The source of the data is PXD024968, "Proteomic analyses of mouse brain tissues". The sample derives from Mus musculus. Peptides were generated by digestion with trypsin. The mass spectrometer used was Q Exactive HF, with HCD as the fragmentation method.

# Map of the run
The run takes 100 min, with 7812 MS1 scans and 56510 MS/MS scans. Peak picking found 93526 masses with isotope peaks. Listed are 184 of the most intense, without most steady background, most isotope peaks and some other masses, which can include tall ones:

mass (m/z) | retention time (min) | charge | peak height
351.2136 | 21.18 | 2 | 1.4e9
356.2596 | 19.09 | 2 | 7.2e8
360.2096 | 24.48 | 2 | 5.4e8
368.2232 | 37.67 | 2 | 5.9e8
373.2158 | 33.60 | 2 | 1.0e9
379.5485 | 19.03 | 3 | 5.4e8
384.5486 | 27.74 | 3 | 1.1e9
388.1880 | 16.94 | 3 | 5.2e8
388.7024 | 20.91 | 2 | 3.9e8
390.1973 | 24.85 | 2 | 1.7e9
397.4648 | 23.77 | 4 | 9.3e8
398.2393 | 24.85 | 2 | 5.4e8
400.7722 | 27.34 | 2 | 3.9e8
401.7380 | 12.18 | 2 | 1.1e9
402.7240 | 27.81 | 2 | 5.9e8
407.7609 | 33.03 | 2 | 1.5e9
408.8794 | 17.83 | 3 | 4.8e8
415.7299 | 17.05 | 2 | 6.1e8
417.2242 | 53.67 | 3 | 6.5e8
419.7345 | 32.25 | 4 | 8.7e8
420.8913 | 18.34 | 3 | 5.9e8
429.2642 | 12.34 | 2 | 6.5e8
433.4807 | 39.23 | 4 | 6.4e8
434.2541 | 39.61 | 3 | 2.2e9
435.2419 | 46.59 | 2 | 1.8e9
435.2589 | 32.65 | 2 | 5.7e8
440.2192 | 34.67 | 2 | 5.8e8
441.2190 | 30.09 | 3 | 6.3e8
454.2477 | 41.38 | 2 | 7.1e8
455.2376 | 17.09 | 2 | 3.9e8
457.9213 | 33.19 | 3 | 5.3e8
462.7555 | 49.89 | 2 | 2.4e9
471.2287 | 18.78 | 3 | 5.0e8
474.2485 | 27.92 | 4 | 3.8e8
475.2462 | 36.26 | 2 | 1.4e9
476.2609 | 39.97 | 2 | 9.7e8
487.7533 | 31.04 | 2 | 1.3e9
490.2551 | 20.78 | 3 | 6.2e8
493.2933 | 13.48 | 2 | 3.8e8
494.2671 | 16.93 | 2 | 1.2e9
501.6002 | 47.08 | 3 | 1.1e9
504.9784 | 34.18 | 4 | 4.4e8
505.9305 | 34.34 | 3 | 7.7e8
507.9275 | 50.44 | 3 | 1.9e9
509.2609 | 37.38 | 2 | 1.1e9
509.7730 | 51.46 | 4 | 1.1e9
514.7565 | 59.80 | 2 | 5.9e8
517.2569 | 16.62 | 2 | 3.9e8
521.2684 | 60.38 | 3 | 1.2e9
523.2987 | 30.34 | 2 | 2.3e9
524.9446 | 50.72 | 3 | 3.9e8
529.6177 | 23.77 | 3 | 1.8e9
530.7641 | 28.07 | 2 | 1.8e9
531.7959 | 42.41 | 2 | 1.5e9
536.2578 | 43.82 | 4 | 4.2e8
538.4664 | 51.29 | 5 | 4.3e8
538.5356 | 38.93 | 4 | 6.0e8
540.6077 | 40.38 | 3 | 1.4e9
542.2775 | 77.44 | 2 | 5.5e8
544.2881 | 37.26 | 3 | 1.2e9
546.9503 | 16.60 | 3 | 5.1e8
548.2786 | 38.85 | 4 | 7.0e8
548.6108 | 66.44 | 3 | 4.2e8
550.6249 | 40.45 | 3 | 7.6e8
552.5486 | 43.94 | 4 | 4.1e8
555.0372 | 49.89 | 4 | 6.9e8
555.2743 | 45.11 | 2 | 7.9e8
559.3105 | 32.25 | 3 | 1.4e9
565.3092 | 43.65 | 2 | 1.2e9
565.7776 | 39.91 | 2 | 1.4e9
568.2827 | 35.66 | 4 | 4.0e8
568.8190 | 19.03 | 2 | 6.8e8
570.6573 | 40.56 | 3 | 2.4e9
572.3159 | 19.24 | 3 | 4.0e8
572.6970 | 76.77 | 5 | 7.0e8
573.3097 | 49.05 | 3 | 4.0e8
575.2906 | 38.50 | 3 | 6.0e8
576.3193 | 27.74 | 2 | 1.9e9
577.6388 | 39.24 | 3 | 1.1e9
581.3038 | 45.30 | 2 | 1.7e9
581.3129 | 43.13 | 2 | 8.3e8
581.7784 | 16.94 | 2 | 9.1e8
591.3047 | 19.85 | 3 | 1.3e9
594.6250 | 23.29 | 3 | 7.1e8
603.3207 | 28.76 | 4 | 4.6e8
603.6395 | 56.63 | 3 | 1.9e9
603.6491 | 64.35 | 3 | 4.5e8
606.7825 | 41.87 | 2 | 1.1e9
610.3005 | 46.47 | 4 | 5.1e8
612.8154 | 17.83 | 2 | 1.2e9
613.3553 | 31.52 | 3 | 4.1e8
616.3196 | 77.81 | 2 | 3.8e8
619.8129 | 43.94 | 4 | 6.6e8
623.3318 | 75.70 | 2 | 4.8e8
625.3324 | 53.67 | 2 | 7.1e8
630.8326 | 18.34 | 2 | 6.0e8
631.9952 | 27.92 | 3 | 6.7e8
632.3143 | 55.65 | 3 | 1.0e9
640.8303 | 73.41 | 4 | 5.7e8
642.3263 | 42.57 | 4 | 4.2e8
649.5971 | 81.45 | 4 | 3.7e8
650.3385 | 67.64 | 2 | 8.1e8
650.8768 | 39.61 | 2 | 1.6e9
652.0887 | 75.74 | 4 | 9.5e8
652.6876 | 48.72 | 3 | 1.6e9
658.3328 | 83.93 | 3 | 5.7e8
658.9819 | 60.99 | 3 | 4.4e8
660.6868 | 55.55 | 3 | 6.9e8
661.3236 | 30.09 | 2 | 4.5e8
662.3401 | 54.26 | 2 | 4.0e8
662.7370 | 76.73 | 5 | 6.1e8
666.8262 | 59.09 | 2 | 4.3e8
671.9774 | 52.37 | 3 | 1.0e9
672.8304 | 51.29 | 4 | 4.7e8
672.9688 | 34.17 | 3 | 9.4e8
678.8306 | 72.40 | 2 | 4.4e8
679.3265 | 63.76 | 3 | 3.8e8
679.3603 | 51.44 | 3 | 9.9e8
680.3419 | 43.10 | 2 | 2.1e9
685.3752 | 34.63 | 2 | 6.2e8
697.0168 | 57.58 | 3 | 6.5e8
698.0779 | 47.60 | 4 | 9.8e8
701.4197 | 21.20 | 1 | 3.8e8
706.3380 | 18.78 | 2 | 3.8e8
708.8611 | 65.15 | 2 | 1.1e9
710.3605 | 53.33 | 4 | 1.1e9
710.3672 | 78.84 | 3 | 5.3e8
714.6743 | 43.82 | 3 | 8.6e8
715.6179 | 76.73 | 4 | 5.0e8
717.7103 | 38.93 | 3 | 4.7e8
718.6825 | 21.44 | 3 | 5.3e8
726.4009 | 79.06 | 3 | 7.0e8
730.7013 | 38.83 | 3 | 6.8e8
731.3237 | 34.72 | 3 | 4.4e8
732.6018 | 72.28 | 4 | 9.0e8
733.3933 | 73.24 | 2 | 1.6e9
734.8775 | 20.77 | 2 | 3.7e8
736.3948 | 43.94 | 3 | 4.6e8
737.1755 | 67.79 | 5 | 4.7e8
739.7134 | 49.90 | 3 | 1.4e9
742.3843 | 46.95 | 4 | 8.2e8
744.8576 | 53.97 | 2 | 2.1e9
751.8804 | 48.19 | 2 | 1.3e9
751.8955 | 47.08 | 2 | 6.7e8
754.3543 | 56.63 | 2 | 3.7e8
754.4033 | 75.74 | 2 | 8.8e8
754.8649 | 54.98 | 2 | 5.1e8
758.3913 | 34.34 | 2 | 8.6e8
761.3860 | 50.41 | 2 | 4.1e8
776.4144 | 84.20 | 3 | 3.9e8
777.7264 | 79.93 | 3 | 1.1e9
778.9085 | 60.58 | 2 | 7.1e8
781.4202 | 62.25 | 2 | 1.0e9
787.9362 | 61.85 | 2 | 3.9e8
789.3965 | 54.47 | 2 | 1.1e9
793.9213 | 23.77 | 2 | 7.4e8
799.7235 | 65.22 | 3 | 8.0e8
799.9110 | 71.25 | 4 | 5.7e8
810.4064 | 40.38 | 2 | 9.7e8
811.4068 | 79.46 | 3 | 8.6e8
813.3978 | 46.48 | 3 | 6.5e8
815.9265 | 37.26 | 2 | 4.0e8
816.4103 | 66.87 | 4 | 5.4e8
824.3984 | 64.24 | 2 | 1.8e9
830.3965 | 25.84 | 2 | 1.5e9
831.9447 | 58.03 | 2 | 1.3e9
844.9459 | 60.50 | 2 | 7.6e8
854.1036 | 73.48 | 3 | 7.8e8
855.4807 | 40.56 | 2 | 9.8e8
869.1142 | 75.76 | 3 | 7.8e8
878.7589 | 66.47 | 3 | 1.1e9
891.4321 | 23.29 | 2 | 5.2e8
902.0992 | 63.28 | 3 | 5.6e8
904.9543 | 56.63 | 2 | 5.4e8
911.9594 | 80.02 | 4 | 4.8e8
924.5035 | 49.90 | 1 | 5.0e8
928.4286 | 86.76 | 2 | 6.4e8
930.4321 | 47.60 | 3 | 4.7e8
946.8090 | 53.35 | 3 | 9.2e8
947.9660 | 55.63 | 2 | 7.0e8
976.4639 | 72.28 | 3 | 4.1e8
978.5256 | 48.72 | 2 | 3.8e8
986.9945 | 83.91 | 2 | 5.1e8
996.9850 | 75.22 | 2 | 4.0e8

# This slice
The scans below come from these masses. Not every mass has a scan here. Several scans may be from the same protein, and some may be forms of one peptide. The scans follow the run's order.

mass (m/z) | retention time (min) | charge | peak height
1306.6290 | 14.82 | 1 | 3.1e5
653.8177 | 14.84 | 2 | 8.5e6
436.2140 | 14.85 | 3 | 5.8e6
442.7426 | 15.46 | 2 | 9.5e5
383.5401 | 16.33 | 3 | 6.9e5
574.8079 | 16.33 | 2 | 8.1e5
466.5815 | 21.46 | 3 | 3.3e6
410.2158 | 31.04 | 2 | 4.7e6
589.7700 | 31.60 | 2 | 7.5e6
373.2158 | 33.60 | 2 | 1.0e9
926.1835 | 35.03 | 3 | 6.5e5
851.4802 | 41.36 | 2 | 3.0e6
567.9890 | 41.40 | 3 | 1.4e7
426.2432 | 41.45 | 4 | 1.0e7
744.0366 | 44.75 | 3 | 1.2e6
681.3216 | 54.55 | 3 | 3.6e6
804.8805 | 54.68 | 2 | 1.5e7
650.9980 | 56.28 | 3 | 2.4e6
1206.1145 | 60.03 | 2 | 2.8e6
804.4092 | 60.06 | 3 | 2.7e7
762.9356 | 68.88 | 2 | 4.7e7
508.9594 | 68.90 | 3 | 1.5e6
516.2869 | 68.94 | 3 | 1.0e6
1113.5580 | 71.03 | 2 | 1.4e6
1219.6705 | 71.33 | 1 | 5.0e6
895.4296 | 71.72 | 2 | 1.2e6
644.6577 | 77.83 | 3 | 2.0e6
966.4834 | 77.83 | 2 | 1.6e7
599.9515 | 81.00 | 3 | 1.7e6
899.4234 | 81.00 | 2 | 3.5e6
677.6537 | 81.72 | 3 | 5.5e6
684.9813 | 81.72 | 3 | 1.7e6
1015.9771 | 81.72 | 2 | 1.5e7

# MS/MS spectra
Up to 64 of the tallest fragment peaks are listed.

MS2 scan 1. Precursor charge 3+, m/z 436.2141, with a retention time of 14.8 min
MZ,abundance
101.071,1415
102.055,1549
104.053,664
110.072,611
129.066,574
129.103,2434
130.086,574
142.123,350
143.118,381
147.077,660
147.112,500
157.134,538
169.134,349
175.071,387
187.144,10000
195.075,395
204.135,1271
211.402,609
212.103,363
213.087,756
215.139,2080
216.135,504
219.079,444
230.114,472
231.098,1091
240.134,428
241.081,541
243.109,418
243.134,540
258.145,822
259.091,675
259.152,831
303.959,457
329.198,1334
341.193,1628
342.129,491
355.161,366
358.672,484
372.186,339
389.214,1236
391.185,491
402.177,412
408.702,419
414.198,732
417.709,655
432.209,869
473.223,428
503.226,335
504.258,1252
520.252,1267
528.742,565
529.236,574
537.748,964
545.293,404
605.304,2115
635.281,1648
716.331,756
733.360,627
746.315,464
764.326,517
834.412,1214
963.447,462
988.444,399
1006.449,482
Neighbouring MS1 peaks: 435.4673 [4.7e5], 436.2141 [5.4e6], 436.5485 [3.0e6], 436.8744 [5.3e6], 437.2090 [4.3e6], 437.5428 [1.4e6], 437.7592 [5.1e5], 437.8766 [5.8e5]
Interpreted peaks: 187.14 is a2; 129.10 is y1-H2O; 605.30 is y5; 215.14 is b2; 341.19 is y3; 102.06 is E immonium; 101.07 is Q immonium; 204.14 is y2; 504.26 is y4; 834.41 is y7; 231.10 is internal-ET; 537.75 is y9-H2O++; 213.09 is internal-ET-H2O; 716.33 is y6-NH3; 259.09 is internal-EE; 417.71 is y7++; 733.36 is y6; 110.07 is H immonium; 130.09 is y1-NH3; 241.08 is internal-EE-H2O; 243.13 is internal-LE; 147.11 is y1; 358.67 is y6-NH3++; 230.11 is internal-TQ; 963.45 is y8; 473.22 is b4; 408.70 is y7-H2O++; 402.18 is internal-TYH; 212.10 is internal-TQ-H2O
Top candidate: TLEETQTYHGK
Est. probability: 99%
Looks chimeric with: SSKELEDMNQK/3 at m/z 436.87, with 175.07 is b2; 389.21 is y3; 432.21 is b4; 520.25 is y4; 545.29 is b5; 635.28 is y5; 764.33 is y6; 1006.45 is y8

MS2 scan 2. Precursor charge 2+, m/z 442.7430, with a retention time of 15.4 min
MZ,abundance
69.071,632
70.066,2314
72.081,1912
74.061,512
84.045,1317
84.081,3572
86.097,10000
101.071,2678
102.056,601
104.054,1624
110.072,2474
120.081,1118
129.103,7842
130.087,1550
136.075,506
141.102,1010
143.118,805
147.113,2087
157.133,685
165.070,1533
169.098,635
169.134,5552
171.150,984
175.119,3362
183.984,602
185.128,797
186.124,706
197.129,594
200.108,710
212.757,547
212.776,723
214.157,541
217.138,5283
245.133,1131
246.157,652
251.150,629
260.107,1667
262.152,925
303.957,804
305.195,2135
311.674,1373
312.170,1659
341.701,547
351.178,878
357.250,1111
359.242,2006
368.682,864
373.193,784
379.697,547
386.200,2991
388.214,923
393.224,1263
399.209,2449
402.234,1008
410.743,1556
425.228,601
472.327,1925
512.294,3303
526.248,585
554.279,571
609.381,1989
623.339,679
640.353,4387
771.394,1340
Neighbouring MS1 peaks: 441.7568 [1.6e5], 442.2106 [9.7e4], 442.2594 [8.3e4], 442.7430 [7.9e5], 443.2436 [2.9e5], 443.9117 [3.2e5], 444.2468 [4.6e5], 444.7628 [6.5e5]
Interpreted peaks: 86.10 is L/I immonium; 217.14 is a2; 640.35 is y5; 175.12 is y1; 512.29 is y4; 386.20 is y6++; 101.07 is Q immonium; 110.07 is H immonium; 399.21 is y3; 260.11 is internal-MQ; 312.17 is b5++; 104.05 is M immonium; 311.67 is y5-H2O++; 771.39 is y6; 84.05 is Q-NH3 immonium; 245.13 is b2; 262.15 is y2; 373.19 is b3; 623.34 is b5; 251.15 is internal-IH
Top candidate: IMQIHSR
Est. probability: 99%
Looks chimeric with: M(+15.99)QHLIAR/2 at m/z 442.74, with 246.16 is y2; 359.24 is y3; 472.33 is y4; 526.25 is b4; 609.38 is y5

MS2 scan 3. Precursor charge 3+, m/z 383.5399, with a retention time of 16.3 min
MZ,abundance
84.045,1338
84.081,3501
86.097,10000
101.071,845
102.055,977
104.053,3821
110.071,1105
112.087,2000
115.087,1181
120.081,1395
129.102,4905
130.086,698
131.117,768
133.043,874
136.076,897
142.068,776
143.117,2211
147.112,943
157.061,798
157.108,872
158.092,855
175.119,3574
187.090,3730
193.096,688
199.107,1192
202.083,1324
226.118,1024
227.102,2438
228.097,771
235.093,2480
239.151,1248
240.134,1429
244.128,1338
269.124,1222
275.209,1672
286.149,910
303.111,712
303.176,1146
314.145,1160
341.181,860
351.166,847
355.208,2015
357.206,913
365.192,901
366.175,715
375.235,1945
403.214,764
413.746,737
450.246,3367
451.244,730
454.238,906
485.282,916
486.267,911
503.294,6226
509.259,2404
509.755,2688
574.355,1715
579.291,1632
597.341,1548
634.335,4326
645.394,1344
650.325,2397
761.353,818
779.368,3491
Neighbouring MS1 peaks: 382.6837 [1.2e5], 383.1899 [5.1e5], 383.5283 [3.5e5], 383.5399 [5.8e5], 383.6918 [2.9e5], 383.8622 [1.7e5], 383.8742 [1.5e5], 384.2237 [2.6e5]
Interpreted peaks: 86.10 is L/I immonium; 175.12 is y1; 84.08 is K-NH3 immonium; 779.37 is y6; 450.25 is y3; 509.76 is y8-NH3++; 509.26 is y8-H2O++; 650.33 is y5; 112.09 is R-NH3 immonium; 579.29 is y4; 120.08 is F immonium; 84.05 is E-H2O immonium; 303.18 is y2; 102.06 is E immonium; 286.15 is y2-NH3; 454.24 is y7++; 157.11 is y1-H2O; 341.18 is b6-H2O++; 158.09 is y1-NH3; 101.07 is Q immonium; 761.35 is y6-H2O
Top candidate: LQKEAEFQR
Est. probability: 99%

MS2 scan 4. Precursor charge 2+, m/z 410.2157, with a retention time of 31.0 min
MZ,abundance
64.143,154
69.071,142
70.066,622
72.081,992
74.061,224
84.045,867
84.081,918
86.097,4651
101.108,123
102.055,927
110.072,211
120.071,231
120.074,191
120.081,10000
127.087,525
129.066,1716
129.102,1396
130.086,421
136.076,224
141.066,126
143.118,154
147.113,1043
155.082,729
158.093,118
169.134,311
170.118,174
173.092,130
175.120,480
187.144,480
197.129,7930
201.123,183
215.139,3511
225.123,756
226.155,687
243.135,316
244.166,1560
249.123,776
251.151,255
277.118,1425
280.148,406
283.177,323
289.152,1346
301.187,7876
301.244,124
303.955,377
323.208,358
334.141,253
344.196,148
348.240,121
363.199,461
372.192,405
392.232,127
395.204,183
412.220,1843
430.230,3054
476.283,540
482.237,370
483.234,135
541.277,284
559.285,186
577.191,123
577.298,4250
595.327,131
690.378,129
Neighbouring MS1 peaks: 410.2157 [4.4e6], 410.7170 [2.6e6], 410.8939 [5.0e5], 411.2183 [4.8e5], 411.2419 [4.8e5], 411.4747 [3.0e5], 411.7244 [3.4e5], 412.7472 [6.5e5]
Interpreted peaks: 120.08 is F immonium; 301.19 is y3; 86.10 is L/I immonium; 577.30 is y5; 215.14 is a2; 430.23 is y4; 412.22 is y4-H2O; 244.17 is y2; 277.12 is internal-FE; 129.10 is y1-H2O; 289.15 is y5++; 147.11 is y1; 102.06 is a1; 84.08 is K-NH3 immonium; 84.05 is E-H2O immonium; 249.12 is internal-FE-CO; 225.12 is b2-H2O; 155.08 is internal-GP; 226.16 is y2-H2O; 70.07 is P immonium; 127.09 is internal-GP-CO; 130.09 is y1-NH3; 280.15 is y5-H2O++; 372.19 is b3-H2O; 283.18 is y3-H2O; 243.14 is b2; 334.14 is internal-FEG; 559.29 is y5-H2O; 690.38 is y6; 101.11 is K immonium
Top candidate: EIFEGPK
Est. probability: 99%

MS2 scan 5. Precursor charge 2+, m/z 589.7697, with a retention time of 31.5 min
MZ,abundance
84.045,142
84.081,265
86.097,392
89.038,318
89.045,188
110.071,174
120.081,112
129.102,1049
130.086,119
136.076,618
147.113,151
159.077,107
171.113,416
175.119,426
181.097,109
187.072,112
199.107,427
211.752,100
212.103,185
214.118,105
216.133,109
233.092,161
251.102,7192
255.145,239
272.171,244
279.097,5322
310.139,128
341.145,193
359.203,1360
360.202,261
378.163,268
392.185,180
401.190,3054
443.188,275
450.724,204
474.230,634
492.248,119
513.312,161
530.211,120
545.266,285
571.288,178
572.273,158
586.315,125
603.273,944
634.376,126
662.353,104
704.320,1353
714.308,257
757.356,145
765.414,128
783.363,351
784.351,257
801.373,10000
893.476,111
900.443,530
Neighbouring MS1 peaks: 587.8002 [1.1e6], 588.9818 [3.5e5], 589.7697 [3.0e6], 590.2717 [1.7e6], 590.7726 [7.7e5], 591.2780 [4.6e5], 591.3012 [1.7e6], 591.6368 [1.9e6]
Interpreted peaks: 801.37 is y7; 251.10 is a2; 279.10 is b2; 401.19 is y7++; 359.20 is y3; 704.32 is y6; 603.27 is y5; 474.23 is y4; 136.08 is Y immonium; 900.44 is y8; 199.11 is internal-PT; 175.12 is y1; 171.11 is internal-PT-CO; 783.36 is y7-H2O; 378.16 is b3; 784.35 is y7-NH3; 272.17 is y2; 255.15 is y2-NH3; 450.72 is y8++; 392.19 is y7-H2O++; 84.05 is E-H2O immonium; 530.21 is internal-PTEDS; 181.10 is internal-PT-H2O
Top candidate: DYVPTEDSPR
Est. probability: 99%

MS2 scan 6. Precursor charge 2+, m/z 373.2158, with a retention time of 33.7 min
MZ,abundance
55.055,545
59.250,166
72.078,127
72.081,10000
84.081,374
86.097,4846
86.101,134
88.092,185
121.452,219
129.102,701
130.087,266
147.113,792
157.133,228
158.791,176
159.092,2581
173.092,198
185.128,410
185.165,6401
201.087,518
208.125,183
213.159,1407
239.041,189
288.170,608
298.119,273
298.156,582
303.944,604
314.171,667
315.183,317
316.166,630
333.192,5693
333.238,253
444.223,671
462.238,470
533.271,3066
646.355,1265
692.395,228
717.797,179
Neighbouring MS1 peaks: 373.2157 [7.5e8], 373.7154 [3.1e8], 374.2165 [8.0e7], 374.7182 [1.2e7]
Interpreted peaks: 72.08 is V immonium; 185.17 is a2; 86.10 is L/I immonium; 533.27 is y5; 213.16 is b2; 646.36 is y6; 444.22 is y4-H2O; 462.24 is y4; 185.13 is internal-IA; 157.13 is internal-IA-CO; 173.09 is internal-AT
Top candidate: VIAATN(+0.98)R
Est. probability: 80%

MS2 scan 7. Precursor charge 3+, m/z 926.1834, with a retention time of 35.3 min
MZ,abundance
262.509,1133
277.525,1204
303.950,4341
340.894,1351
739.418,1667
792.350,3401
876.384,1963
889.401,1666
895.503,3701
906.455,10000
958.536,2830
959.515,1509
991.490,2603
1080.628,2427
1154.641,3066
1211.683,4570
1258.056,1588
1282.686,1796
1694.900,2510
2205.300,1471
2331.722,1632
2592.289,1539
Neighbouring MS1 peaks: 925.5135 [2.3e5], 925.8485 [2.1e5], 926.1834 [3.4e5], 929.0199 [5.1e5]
Interpreted peaks: 1211.68 is y12; 895.50 is b9; 1154.64 is y11; 958.54 is y9; 1694.90 is y17; 1080.63 is b11; 1282.69 is y13; 739.42 is b7
Top candidate: VRAVNQAGVGKPSDLAGPVVAETRPGTK isolated at M+2
Est. probability: 90%

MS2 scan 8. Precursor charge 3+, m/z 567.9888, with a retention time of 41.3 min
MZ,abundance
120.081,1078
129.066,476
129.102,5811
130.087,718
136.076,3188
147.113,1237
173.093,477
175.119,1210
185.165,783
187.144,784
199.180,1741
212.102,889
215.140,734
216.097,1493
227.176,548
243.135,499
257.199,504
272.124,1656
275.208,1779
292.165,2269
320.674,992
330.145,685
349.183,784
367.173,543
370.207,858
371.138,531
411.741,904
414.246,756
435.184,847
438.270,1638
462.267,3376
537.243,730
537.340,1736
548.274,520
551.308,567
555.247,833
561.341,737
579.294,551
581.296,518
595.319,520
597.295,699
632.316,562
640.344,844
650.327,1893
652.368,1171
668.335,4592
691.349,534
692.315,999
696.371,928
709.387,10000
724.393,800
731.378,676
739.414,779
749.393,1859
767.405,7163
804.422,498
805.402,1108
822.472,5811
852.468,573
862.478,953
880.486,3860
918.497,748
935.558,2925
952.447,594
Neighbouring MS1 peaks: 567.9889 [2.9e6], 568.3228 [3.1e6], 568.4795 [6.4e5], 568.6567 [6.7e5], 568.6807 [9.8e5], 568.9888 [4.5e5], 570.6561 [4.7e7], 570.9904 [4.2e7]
Interpreted peaks: 709.39 is y6; 767.41 is b8; 129.10 is y1-H2O; 822.47 is y7; 668.34 is b7; 880.49 is b9; 136.08 is Y immonium; 935.56 is y8; 292.17 is internal-YK; 650.33 is b7-H2O; 749.39 is b8-H2O; 275.21 is y2; 199.18 is internal-LI-CO; 537.34 is y4; 272.12 is internal-GDV; 438.27 is y3; 147.11 is y1; 652.37 is y5; 862.48 is b9-H2O; 411.74 is y7++; 212.10 is b3-H2O; 435.18 is internal-GDVY; 640.34 is a7; 555.25 is b6; 187.14 is internal-TL-CO; 739.41 is a8; 215.14 is internal-TL; 537.24 is b6-H2O; 130.09 is y1-NH3; 227.18 is internal-LI; 367.17 is b4; 257.20 is y2-H2O; 173.09 is b2
Top candidate: ATGHSTLVLIGDVYKK
Est. probability: 99%

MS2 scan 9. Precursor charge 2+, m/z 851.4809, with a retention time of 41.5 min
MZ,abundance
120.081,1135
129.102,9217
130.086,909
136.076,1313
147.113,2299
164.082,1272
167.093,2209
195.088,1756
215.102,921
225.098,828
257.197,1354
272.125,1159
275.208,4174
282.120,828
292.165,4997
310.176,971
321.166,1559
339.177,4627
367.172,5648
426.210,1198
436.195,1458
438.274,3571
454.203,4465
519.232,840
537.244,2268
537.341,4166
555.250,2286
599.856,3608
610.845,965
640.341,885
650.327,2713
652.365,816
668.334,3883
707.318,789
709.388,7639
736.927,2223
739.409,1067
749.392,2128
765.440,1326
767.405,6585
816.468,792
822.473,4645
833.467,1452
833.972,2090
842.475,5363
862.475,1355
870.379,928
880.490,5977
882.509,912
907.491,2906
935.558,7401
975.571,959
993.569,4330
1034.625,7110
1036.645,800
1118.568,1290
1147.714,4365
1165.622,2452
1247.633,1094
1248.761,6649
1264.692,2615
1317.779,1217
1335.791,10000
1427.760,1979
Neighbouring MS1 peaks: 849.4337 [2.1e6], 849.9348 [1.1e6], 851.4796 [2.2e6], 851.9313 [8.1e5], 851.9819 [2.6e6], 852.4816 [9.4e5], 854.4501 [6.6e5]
The same neutral mass as scan 8, in a different charge state and at about the same time. Shared peaks include scan 8's y1, y2, y3, y4, y5, y6, y7 and y8.
Interpreted peaks: 1335.79 is y12; 129.10 is y1-H2O; 709.39 is y6; 935.56 is y8; 1034.63 is y9; 1248.76 is y11; 767.41 is b8; 880.49 is b9; 367.17 is b4; 842.48 is parent-H2O++; 292.17 is internal-YK; 822.47 is y7; 339.18 is a4; 454.20 is b5; 1147.71 is y10; 993.57 is b10; 275.21 is y2; 537.34 is y4; 668.33 is b7; 438.27 is y3; 650.33 is b7-H2O; 1264.69 is b13; 1165.62 is b12; 147.11 is y1; 555.25 is b6; 537.24 is b6-H2O; 736.93 is y13++; 167.09 is internal-GH-CO; 749.39 is b8-H2O; 1427.76 is b14; 195.09 is internal-GH; 436.20 is b5-H2O; 862.48 is b9-H2O; 257.20 is y2-H2O; 765.44 is y14++; 136.08 is Y immonium; 1317.78 is y12-H2O; 426.21 is a5; 272.13 is internal-GDV; 739.41 is a8; 975.57 is b10-H2O; 215.10 is internal-DV; 130.09 is y1-NH3; 640.34 is a7; 225.10 is internal-HS; 282.12 is internal-GHS; 652.37 is y5
Top candidate: ATGHSTLVLIGDVYKK
Est. probability: 99%

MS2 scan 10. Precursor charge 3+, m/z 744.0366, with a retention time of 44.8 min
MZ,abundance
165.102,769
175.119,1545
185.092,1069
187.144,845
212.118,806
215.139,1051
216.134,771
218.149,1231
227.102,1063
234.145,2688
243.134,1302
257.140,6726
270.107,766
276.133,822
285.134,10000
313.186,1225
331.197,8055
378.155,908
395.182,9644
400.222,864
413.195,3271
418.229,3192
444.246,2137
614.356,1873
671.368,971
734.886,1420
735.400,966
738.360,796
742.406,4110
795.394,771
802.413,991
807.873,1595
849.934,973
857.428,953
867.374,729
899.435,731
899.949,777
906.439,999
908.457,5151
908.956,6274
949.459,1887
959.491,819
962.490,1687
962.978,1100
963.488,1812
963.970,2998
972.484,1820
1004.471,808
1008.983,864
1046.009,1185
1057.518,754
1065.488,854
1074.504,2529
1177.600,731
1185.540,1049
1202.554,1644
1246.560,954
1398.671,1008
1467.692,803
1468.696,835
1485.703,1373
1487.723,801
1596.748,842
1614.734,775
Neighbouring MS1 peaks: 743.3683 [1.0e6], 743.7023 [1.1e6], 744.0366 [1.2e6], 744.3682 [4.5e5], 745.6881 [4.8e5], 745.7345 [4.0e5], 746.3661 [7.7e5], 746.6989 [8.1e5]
Interpreted peaks: 285.13 is b2; 395.18 is b3-H2O; 331.20 is y3; 257.14 is a2; 908.96 is y16++ M+1; 908.46 is y16++; 742.41 is y8; 413.20 is b3; 418.23 is y4; 963.97 is y17-NH3++; 234.15 is y2; 949.46 is b16++; 614.36 is y6; 972.48 is y17++; 963.49 is y17-H2O++; 807.87 is b13++; 313.19 is y3-H2O; 1046.01 is y18++; 185.09 is internal-SP; 227.10 is internal-PE; 857.43 is y9; 400.22 is y4-H2O; 1596.75 is b13-H2O; 1468.70 is b11-H2O; 276.13 is internal-FQ; 738.36 is b6; 899.95 is y16-NH3++; 1614.73 is b13; 216.13 is y2-H2O; 795.39 is y14++; 899.44 is y16-H2O++
Top candidate: HFQPEVQWYRN(+0.98)GAPVSPSK isolated at M+2
Est. probability: 90%

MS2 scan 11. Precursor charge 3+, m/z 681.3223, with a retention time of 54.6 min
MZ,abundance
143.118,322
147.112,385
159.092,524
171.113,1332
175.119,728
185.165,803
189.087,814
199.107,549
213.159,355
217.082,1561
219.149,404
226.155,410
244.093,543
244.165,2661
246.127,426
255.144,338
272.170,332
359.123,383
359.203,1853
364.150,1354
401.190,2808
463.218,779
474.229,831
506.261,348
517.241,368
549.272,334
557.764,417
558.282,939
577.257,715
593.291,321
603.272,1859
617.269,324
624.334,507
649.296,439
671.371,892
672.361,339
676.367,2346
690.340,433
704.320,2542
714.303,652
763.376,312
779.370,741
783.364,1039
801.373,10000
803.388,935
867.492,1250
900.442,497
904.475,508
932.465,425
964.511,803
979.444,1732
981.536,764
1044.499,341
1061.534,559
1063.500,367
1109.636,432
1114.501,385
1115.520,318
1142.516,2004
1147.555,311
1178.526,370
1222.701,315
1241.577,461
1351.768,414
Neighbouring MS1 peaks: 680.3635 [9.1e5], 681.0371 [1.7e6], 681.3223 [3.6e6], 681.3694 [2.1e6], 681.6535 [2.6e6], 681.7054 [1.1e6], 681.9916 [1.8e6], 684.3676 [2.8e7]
Against scan 5, the neutral mass is about 863.42 Da heavier. Recurring here: scan 5's y2, y3, y4, y5, y6, y7, y7++ and y8. Moved by the same mass: scan 5's b2 to 1142.52 (b9 here), b3 to 1241.58 (b10 here).
Interpreted peaks: 801.37 is y7; 401.19 is y7++; 704.32 is y6; 1142.52 is b9; 603.27 is y5; 359.20 is y3; 979.44 is b8; 217.08 is b2; 364.15 is b3; 783.36 is y7-H2O; 474.23 is y4; 189.09 is a2; 463.22 is b4; 175.12 is y1; 199.11 is internal-PT; 159.09 is W immonium; 900.44 is y8; 1241.58 is b10; 649.30 is b5; 1178.53 is y10; 517.24 is internal-WSKD; 1063.50 is y9; 506.26 is internal-KDYV; 255.14 is y2-NH3; 272.17 is y2
Top candidate: SEFVWSKDYVPTEDSPR
Est. probability: 99%
Looks chimeric with: IGGGEYIELKNPVIAQDPK/3 at m/z 681.04, with 147.11 is y1; 171.11 is b2; 244.17 is y2; 577.26 is b6; 671.37 is y6; 690.34 is b7; 867.49 is y8; 932.47 is b9; 981.54 is y9; 1109.64 is y10

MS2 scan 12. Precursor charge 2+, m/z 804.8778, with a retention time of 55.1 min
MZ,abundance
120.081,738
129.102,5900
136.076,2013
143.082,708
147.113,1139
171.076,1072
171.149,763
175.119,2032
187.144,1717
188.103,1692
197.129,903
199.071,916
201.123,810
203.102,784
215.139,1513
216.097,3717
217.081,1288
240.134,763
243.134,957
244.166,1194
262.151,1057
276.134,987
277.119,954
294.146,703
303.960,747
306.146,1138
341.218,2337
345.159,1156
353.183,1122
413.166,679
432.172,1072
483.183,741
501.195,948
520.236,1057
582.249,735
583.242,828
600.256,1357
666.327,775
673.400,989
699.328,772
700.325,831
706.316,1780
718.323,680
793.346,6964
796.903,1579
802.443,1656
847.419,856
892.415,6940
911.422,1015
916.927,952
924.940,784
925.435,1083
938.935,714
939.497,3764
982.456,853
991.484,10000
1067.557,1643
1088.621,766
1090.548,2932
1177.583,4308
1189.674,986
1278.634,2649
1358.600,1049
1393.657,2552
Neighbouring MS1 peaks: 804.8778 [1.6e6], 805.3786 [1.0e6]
Interpreted peaks: 991.48 is y8; 793.35 is y6; 892.42 is y7; 1177.58 is y10; 216.10 is b2; 1090.55 is y9; 1278.63 is y11; 1393.66 is y12; 175.12 is y1; 706.32 is y5; 188.10 is a2; 600.26 is b6-H2O; 217.08 is internal-TD; 432.17 is b4; 262.15 is y2; 520.24 is y4; 501.20 is b5-H2O; 199.07 is b2-NH3; 699.33 is b7-H2O
Top candidate: NTDTSVVVSWEESR
Est. probability: 99%

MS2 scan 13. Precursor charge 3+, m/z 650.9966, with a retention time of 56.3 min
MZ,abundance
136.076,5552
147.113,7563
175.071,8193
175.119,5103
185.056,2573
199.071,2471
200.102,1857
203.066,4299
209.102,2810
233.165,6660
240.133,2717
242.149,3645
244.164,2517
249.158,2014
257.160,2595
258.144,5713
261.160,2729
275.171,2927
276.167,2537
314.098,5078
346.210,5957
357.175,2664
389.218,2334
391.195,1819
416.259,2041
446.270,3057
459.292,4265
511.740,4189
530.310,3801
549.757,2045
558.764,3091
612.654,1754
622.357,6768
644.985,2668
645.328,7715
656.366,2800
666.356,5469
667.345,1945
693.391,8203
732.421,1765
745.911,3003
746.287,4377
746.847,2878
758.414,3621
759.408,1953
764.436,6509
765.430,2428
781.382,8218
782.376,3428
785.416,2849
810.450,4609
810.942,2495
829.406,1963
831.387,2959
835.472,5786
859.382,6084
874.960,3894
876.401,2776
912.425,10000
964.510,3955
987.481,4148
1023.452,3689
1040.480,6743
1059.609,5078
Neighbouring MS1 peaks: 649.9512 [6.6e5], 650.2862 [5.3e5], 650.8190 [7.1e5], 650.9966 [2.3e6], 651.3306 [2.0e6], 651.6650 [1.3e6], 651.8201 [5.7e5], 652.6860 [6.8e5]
Interpreted peaks: 693.39 is y6; 175.07 is a2; 645.33 is parent-NH3+++; 147.11 is y1; 622.36 is y5; 764.44 is y7; 859.38 is b7; 346.21 is y3; 835.47 is y8; 258.14 is y2-NH3; 136.08 is Y immonium; 314.10 is b3-H2O; 810.45 is y14++; 746.29 is b6; 203.07 is b2; 459.29 is y4; 987.48 is b8; 964.51 is y9; 874.96 is y15++; 558.76 is b9++; 745.91 is y13++; 831.39 is a7; 275.17 is y2; 746.85 is b13++; 644.99 is parent-H2O+++; 257.16 is y2-H2O; 185.06 is b2-H2O; 549.76 is b9-H2O++; 200.10 is internal-AQ; 612.65 is y16+++
Top candidate: DSEEERIKEAAAYIAQK
Est. probability: 99%

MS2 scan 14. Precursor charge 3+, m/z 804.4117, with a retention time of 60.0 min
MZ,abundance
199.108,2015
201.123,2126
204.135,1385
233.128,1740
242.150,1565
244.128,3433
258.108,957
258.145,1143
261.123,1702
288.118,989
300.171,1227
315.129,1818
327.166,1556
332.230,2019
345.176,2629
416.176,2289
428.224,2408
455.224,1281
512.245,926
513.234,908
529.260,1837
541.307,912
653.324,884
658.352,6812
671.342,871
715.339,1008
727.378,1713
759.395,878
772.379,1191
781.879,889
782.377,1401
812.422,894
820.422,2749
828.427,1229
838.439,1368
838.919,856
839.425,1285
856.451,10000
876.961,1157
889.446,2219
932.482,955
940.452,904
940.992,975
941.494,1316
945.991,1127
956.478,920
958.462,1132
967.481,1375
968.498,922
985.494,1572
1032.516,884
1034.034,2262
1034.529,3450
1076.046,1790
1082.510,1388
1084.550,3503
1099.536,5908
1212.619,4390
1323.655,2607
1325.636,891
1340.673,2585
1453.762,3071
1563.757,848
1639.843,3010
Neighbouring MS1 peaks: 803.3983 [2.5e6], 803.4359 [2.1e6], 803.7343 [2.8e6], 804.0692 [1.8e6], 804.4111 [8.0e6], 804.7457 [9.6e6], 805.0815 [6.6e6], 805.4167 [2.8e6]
Interpreted peaks: 856.45 is y8; 658.35 is y6; 1099.54 is y10; 1212.62 is y11; 1084.55 is y19++; 1034.53 is y18++ M+1; 244.13 is b3; 1453.76 is y13; 1639.84 is y14; 820.42 is y14++; 345.18 is b4; 1323.66 is y12-NH3; 1340.67 is y12; 416.18 is internal-TGEQ; 1034.03 is y18++; 201.12 is internal-VT; 332.23 is y3; 199.11 is internal-PT; 315.13 is internal-GEQ; 1076.05 is y19-NH3++; 727.38 is y13++; 985.49 is y9; 242.15 is internal-QI; 327.17 is b4-H2O; 1082.51 is y10-NH3; 204.14 is y2; 967.48 is y9-H2O; 838.44 is y8-H2O; 941.49 is y16++ M+1; 839.43 is y8-NH3; 455.22 is internal-PNDK; 300.17 is internal-IW; 772.38 is b8; 876.96 is y15++; 258.15 is internal-GVT; 958.46 is b9; 288.12 is internal-TGE; 940.99 is y16++; 258.11 is internal-EQ; 932.48 is y16-NH3++; 512.25 is internal-PNDKG; 513.23 is b6-H2O; 940.45 is b9-H2O; 653.32 is internal-PTPNDK; 759.40 is y7
Top candidate: SGVTGEQIWLQINEPTPNDKGK
Est. probability: 99%

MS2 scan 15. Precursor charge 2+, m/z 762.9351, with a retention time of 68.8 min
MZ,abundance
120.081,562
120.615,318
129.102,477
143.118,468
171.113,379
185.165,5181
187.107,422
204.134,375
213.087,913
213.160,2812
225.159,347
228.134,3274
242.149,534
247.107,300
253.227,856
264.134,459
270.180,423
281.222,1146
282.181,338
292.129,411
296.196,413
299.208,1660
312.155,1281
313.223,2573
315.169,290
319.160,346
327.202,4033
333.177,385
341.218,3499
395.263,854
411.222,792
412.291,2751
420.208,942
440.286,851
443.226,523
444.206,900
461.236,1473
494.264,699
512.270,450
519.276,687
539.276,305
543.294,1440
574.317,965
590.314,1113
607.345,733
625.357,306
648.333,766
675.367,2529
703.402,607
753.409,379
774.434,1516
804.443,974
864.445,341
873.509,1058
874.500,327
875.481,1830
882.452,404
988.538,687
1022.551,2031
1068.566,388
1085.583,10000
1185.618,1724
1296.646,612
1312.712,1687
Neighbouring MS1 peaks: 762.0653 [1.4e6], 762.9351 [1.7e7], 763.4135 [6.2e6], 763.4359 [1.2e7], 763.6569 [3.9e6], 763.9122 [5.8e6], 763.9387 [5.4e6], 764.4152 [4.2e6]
Interpreted peaks: 1085.58 is y10; 185.17 is a2; 327.20 is b4; 228.13 is internal-LGG; 213.16 is b2; 412.29 is a5; 675.37 is y6; 1312.71 is y13; 299.21 is a4; 774.43 is y7; 461.24 is y4; 543.29 is y10++; 312.16 is internal-PDV; 873.51 is y8; 574.32 is y5; 213.09 is internal-PD; 444.21 is y4-NH3; 440.29 is b5; 411.22 is internal-PDVV; 988.54 is y9; 242.15 is internal-IQ; 443.23 is y4-H2O; 129.10 is y1-H2O; 143.12 is internal-LG-CO; 512.27 is internal-PDVVT; 270.18 is b3; 187.11 is y2-NH3; 1068.57 is y10-NH3; 333.18 is y3; 171.11 is internal-LG; 204.13 is y2; 625.36 is internal-PDVVTI; 315.17 is y3-H2O
Top candidate: VLGGLPDVVTIQEGK
Est. probability: 99%
Looks chimeric with: VIQYFATIAVTGDK/2 at m/z 763.41, with 319.16 is y3; 341.22 is b3; 420.21 is y4; 519.28 is y5; 590.31 is y6; 703.40 is y7; 804.44 is y8; 875.48 is y9; 1022.55 is y10; 1185.62 is y11

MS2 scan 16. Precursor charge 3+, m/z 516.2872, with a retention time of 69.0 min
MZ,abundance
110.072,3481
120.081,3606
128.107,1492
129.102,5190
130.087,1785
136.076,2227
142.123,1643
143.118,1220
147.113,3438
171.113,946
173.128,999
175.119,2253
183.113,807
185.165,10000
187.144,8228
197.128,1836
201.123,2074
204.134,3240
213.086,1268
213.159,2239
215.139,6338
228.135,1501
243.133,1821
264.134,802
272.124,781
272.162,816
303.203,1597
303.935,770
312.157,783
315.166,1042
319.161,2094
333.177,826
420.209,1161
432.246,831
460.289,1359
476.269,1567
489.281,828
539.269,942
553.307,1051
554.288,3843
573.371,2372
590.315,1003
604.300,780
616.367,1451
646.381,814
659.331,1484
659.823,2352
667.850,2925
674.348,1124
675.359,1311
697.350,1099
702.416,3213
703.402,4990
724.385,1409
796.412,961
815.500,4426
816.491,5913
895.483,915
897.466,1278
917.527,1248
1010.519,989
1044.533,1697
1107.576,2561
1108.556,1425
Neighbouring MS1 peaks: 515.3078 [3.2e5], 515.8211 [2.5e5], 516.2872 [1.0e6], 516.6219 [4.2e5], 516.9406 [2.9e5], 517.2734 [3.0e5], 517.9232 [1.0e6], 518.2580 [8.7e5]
Interpreted peaks: no ion series assigned
Top candidate: none found

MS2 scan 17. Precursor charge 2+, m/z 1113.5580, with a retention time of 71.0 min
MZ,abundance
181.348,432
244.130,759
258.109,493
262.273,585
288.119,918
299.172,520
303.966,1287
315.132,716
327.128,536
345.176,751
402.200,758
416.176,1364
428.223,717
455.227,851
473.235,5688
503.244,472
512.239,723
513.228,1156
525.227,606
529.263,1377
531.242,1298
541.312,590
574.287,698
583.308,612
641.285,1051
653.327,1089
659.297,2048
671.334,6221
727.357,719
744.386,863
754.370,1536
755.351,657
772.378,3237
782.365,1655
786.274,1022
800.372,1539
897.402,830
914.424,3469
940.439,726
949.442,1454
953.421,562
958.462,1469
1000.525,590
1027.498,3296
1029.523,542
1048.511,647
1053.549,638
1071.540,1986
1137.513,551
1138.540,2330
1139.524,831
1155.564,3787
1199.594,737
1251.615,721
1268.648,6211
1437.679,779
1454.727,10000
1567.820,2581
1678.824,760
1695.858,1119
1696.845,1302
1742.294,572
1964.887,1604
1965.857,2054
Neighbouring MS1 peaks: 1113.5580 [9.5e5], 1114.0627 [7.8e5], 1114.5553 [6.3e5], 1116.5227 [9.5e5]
Compared with scan 14, this peptide measures about 185.11 Da lighter. Recurring here: that scan's b3, b4, b8 and b9. Moved by the same mass: that scan's y6 to 473.24 (y4 here), y7 to 574.29 (y5 here), y8 to 671.33 (y6 here), y9 to 800.37 (y7 here), y10 to 914.42 (y8 here).
Interpreted peaks: 1454.73 is y12; 671.33 is y6; 1268.65 is y11; 473.24 is y4; 1155.56 is y10; 914.42 is y8; 1027.50 is y9; 772.38 is b8; 1567.82 is y13; 1138.54 is y10-NH3; 659.30 is b7; 1071.54 is b10; 782.37 is y7-H2O; 800.37 is y7; 754.37 is b8-H2O; 958.46 is b9; 416.18 is internal-TGEQ; 531.24 is b6; 513.23 is b6-H2O; 1695.86 is y14; 653.33 is y6-H2O; 641.29 is b7-H2O; 288.12 is internal-TGE; 744.39 is a8; 455.23 is y4-H2O; 897.40 is y8-NH3; 1437.68 is y12-NH3; 1678.82 is y14-NH3; 244.13 is b3; 402.20 is b5; 345.18 is b4; 1199.59 is b11; 940.44 is b9-H2O; 1251.62 is y11-NH3; 315.13 is internal-GEQ; 574.29 is y5; 755.35 is b8-NH3; 1053.55 is b10-H2O; 525.23 is internal-PTPND; 541.31 is internal-QIWL; 327.13 is internal-PND; 258.11 is internal-EQ; 503.24 is a6
Top candidate: SGVTGEQIWLQINEPTPNDK
Est. probability: 99%

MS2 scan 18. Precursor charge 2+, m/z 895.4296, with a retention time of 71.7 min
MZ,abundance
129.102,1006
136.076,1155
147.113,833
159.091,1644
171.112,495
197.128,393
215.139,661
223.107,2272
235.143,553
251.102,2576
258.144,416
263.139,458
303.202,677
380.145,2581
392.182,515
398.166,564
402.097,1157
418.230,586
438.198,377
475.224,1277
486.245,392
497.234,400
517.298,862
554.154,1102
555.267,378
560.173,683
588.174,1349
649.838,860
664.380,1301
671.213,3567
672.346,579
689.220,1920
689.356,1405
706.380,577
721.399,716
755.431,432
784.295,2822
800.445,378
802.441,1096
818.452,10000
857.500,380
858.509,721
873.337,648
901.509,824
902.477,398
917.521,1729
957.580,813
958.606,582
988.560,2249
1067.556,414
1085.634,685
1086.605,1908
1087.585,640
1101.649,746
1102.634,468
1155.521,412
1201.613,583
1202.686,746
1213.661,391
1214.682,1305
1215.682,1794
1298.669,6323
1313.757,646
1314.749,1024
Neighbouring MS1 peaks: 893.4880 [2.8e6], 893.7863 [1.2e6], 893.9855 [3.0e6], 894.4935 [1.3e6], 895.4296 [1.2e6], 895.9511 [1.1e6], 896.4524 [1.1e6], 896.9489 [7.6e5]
Interpreted peaks: 818.45 is y8; 671.21 is b5-H2O; 784.30 is b6-H2O; 988.56 is y10; 689.22 is b5; 917.52 is y9; 159.09 is W immonium; 588.17 is b4; 664.38 is y6; 402.10 is b3; 129.10 is y1-H2O; 147.11 is y1; 1101.65 is y11; 1202.69 is y12; 721.40 is y7; 215.14 is internal-TI; 873.34 is b7; 171.11 is internal-AV; 197.13 is internal-VP; 486.25 is internal-PGPPH; 800.45 is y8-H2O
Top candidate: C(+39.99)EEWTIAVPGPPHSVK
Est. probability: 70%

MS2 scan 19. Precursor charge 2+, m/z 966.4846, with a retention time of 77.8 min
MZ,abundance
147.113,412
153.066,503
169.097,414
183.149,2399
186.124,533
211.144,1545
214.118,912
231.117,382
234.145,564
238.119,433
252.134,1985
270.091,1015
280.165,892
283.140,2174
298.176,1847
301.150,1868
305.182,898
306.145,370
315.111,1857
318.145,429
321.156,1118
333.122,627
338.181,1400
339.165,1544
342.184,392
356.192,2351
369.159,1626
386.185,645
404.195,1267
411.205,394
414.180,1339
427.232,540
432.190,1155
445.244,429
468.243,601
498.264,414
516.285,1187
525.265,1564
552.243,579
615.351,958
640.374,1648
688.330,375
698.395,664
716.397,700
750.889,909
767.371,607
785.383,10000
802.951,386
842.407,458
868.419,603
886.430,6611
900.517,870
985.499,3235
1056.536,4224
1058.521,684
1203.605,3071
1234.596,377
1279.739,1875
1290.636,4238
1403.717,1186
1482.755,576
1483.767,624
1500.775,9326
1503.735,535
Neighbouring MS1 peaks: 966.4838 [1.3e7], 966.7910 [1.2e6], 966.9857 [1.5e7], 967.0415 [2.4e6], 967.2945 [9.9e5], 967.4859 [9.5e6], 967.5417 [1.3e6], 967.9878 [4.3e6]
Interpreted peaks: 785.38 is y7; 1500.78 is y14; 886.43 is y8; 1290.64 is y12; 1056.54 is y10; 985.50 is y9; 1203.61 is y11; 183.15 is internal-PL-CO; 283.14 is b4-H2O; 301.15 is b4; 298.18 is internal-PLS; 525.27 is y5; 211.14 is internal-PL; 414.18 is b5-H2O; 404.20 is a5; 516.29 is internal-PLSFA; 1403.72 is y13; 432.19 is b5; 615.35 is internal-PLSFAV; 214.12 is b3; 750.89 is y14++; 305.18 is y3; 280.17 is internal-PLS-H2O; 1483.77 is y14-H2O M+1; 767.37 is y7-H2O; 868.42 is y8-H2O; 468.24 is y4; 552.24 is internal-PYGYA; 1482.76 is y14-H2O; 234.15 is y2; 186.12 is a3; 445.24 is internal-PLSF; 318.15 is internal-VSM; 147.11 is y1; 342.18 is internal-MPL; 688.33 is y6; 306.15 is internal-SFA
Top candidate: GGVSMPLSFAVTPYGYASK
Est. probability: 99%

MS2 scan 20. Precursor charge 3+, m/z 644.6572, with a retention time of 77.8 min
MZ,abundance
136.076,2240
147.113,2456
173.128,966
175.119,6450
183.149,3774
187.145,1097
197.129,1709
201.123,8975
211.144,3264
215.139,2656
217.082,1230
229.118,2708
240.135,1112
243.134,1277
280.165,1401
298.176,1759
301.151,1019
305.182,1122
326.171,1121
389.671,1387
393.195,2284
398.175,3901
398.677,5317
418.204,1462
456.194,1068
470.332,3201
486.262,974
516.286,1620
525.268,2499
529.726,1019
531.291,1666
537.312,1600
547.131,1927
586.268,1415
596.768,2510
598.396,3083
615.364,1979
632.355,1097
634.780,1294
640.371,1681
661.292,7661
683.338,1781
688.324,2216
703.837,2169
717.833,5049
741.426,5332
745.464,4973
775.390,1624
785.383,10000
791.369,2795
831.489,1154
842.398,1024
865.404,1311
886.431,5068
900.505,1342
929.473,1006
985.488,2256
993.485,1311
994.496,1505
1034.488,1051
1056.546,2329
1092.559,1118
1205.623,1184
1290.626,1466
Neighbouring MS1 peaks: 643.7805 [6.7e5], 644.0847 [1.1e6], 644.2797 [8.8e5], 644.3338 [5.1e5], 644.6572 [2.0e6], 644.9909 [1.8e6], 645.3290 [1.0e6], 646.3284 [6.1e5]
Same neutral mass as scan 19, in a different charge state and at about the same time. Shared peaks include that scan's y3, y5, y6, y7, y8, y9, y10 and y12.
Interpreted peaks: 785.38 is y7; 886.43 is y8; 525.27 is y5; 147.11 is y1; 1056.55 is y10; 393.20 is y7++; 985.49 is y9; 136.08 is Y immonium; 688.32 is y6; 298.18 is internal-PLS; 1290.63 is y12; 280.17 is internal-PLS-H2O; 305.18 is y3; 301.15 is b4
Top candidate: GGVSMPLSFAVTPYGYASK
Est. probability: 99%

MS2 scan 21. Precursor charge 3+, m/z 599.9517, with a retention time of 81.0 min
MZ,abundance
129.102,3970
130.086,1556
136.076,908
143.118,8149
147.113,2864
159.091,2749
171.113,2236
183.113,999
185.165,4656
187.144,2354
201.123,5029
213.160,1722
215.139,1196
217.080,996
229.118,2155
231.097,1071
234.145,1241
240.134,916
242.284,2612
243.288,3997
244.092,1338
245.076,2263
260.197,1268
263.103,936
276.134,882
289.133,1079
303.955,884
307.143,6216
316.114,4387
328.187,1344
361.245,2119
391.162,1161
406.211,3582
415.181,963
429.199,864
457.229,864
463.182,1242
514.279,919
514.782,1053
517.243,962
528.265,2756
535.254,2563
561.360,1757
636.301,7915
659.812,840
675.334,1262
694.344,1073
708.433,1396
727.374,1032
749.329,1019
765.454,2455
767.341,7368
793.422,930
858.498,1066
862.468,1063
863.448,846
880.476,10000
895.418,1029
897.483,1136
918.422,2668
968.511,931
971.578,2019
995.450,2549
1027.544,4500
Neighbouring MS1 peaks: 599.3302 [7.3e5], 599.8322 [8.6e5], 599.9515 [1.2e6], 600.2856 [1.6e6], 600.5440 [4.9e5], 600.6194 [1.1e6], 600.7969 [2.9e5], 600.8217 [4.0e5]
Interpreted peaks: 636.30 is y5; 767.34 is y6; 307.14 is y2; 185.17 is a2; 316.11 is internal-DEA; 129.10 is y1-H2O; 406.21 is y3; 147.11 is y1; 528.27 is b5; 918.42 is b8; 535.25 is y4; 995.45 is y8; 213.16 is b2; 130.09 is y1-NH3; 328.19 is b3; 675.33 is b6; 463.18 is internal-DEAF; 391.16 is internal-FQD; 289.13 is y2-H2O; 749.33 is y6-H2O; 415.18 is internal-VDEA; 517.24 is y4-H2O; 457.23 is b4
Top candidate: LVDEAFQDLMTEVC(+57.02)K
Est. probability: 99%

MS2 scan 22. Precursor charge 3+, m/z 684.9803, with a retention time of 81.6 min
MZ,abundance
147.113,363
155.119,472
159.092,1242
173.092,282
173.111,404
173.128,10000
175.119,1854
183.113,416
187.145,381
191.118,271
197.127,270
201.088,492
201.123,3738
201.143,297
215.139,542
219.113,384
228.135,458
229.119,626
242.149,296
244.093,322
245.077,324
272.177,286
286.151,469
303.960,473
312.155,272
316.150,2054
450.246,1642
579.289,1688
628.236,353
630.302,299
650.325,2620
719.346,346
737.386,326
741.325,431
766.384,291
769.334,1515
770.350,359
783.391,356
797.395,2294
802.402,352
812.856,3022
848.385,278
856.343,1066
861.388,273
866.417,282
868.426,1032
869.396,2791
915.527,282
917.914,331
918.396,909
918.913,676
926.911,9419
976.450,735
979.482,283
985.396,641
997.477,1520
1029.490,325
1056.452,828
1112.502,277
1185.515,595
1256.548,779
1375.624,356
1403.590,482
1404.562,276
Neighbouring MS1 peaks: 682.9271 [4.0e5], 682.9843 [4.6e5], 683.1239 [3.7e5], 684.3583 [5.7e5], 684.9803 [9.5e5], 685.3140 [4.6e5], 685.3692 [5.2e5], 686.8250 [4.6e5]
Interpreted peaks: 173.13 is a2; 926.91 is y16++; 201.12 is b2; 812.86 is y14++; 869.40 is y15++; 650.33 is y5; 797.40 is y6; 316.15 is b3; 175.12 is y1; 579.29 is y4; 450.25 is y3; 997.48 is y8; 769.33 is y13++; 868.43 is y7; 918.40 is y16-NH3++; 1056.45 is b10; 1256.55 is b12; 976.45 is y17++; 229.12 is internal-DL; 1185.52 is b11; 201.09 is internal-EA; 286.15 is y2-NH3; 183.11 is b2-H2O; 219.11 is internal-AF; 917.91 is y16-H2O++; 173.09 is internal-EA-CO; 191.12 is internal-AF-CO
Top candidate: TVDLSGQAFDEAFAEFQR and a sodium ion in place of a proton (+21.982 Da), position not fixed by the fragments
Est. probability: 90%

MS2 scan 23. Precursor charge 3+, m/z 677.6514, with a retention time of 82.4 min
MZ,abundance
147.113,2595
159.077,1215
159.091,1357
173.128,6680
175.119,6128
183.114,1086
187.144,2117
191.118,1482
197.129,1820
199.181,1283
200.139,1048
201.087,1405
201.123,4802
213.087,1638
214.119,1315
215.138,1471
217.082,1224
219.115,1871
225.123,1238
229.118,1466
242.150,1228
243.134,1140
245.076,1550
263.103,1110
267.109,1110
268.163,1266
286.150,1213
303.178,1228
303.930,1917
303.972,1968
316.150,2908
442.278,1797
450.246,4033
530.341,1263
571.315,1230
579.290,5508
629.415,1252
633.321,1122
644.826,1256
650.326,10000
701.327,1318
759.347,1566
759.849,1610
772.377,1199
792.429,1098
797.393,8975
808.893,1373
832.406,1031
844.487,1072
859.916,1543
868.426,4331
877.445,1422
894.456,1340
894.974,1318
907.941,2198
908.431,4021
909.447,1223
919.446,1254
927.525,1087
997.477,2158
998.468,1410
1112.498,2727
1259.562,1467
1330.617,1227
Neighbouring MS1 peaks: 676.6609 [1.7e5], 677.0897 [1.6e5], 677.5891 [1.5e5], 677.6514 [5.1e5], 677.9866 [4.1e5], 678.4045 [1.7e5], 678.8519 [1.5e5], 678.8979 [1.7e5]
Relative to scan 22, this peptide measures about 21.99 Da lighter. Recurring here: that scan's b3, y1, y3, y4, y5, y6, y7 and y8.
Interpreted peaks: 650.33 is y5; 797.39 is y6; 173.13 is a2; 175.12 is y1; 579.29 is y4; 201.12 is b2; 868.43 is y7; 450.25 is y3; 316.15 is b3; 1112.50 is y9; 997.48 is y8; 219.12 is internal-AF; 245.08 is internal-DE; 191.12 is internal-AF-CO; 1259.56 is y10; 229.12 is internal-DL; 201.09 is internal-EA; 919.45 is b9; 303.18 is y2; 1330.62 is y11; 217.08 is internal-DE-CO; 286.15 is y2-NH3; 772.38 is b8; 263.10 is internal-FD; 183.11 is b2-H2O
Top candidate: TVDLSGQAFDEAFAEFQR
Est. probability: 99%

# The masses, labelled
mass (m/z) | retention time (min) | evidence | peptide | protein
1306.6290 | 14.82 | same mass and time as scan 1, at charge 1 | TLEETQTYHGK | Myom1
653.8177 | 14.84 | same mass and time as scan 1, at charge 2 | TLEETQTYHGK | Myom1
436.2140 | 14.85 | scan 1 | TLEETQTYHGK | Myom1
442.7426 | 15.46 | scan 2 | IMQIHSR | Psmc3
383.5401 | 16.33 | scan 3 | LQKEAEFQR | Myom1
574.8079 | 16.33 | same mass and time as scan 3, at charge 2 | LQKEAEFQR | Myom1
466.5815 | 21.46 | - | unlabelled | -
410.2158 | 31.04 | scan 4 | EIFEGPK | Myom1
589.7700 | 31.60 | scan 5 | DYVPTEDSPR | Myom1
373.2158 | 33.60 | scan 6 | VIAATN(+0.98)R (uncertain) | Psmc3 (or a close relative), if the peptide is right
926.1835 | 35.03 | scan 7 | VRAVNQAGVGKPSDLAGPVVAETRPGTK isolated at M+2 | Myom1
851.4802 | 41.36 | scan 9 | ATGHSTLVLIGDVYKK | Myom1
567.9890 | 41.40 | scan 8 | ATGHSTLVLIGDVYKK | Myom1
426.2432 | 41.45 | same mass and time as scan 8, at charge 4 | ATGHSTLVLIGDVYKK | Myom1
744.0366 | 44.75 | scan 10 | HFQPEVQWYRN(+0.98)GAPVSPSK isolated at M+2 | Myom1
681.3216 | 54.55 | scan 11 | SEFVWSKDYVPTEDSPR | Myom1
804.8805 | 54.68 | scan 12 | NTDTSVVVSWEESR | Myom1
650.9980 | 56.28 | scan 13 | DSEEERIKEAAAYIAQK | Myom1
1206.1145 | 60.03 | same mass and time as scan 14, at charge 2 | SGVTGEQIWLQINEPTPNDKGK | Myom1
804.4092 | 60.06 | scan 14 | SGVTGEQIWLQINEPTPNDKGK | Myom1
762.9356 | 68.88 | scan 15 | VLGGLPDVVTIQEGK | Myom1
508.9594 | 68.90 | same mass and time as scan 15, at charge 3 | VLGGLPDVVTIQEGK | Myom1
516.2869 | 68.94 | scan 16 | unlabelled | -
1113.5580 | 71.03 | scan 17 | SGVTGEQIWLQINEPTPNDK | Myom1
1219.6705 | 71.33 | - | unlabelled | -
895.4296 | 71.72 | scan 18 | C(+39.99)EEWTIAVPGPPHSVK (uncertain) | Myom1, if the peptide is right
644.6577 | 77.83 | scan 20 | GGVSMPLSFAVTPYGYASK | Myom1
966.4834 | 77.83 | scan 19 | GGVSMPLSFAVTPYGYASK | Myom1
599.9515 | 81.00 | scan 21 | LVDEAFQDLMTEVC(+57.02)K | Myom1
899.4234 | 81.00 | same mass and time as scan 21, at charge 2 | LVDEAFQDLMTEVC(+57.02)K | Myom1
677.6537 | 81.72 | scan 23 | TVDLSGQAFDEAFAEFQR | Myom1
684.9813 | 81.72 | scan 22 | TVDLSGQAFDEAFAEFQR plus a sodium ion in place of a proton (+21.982 Da), site not determined | Myom1
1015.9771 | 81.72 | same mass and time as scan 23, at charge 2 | TVDLSGQAFDEAFAEFQR | Myom1

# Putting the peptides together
- Scans 1, 3, 4, 5, 7, 8, 9, 10, 11, 12, 13, 14, 15, 17, 19, 20, 21, 22 and 23: 16 peptides of Myomesin-1 (Myom1, Q62234). These scans cover residues 164-180, 238-248, 364-382, 416-434, 730-743, 1097-1124, 1149-1165, 1265-1271, 1307-1331, 1425-1439, 1489-1510, 1525-1542 and 1556-1570 of its 1667 residues. Scan 18 may belong here too.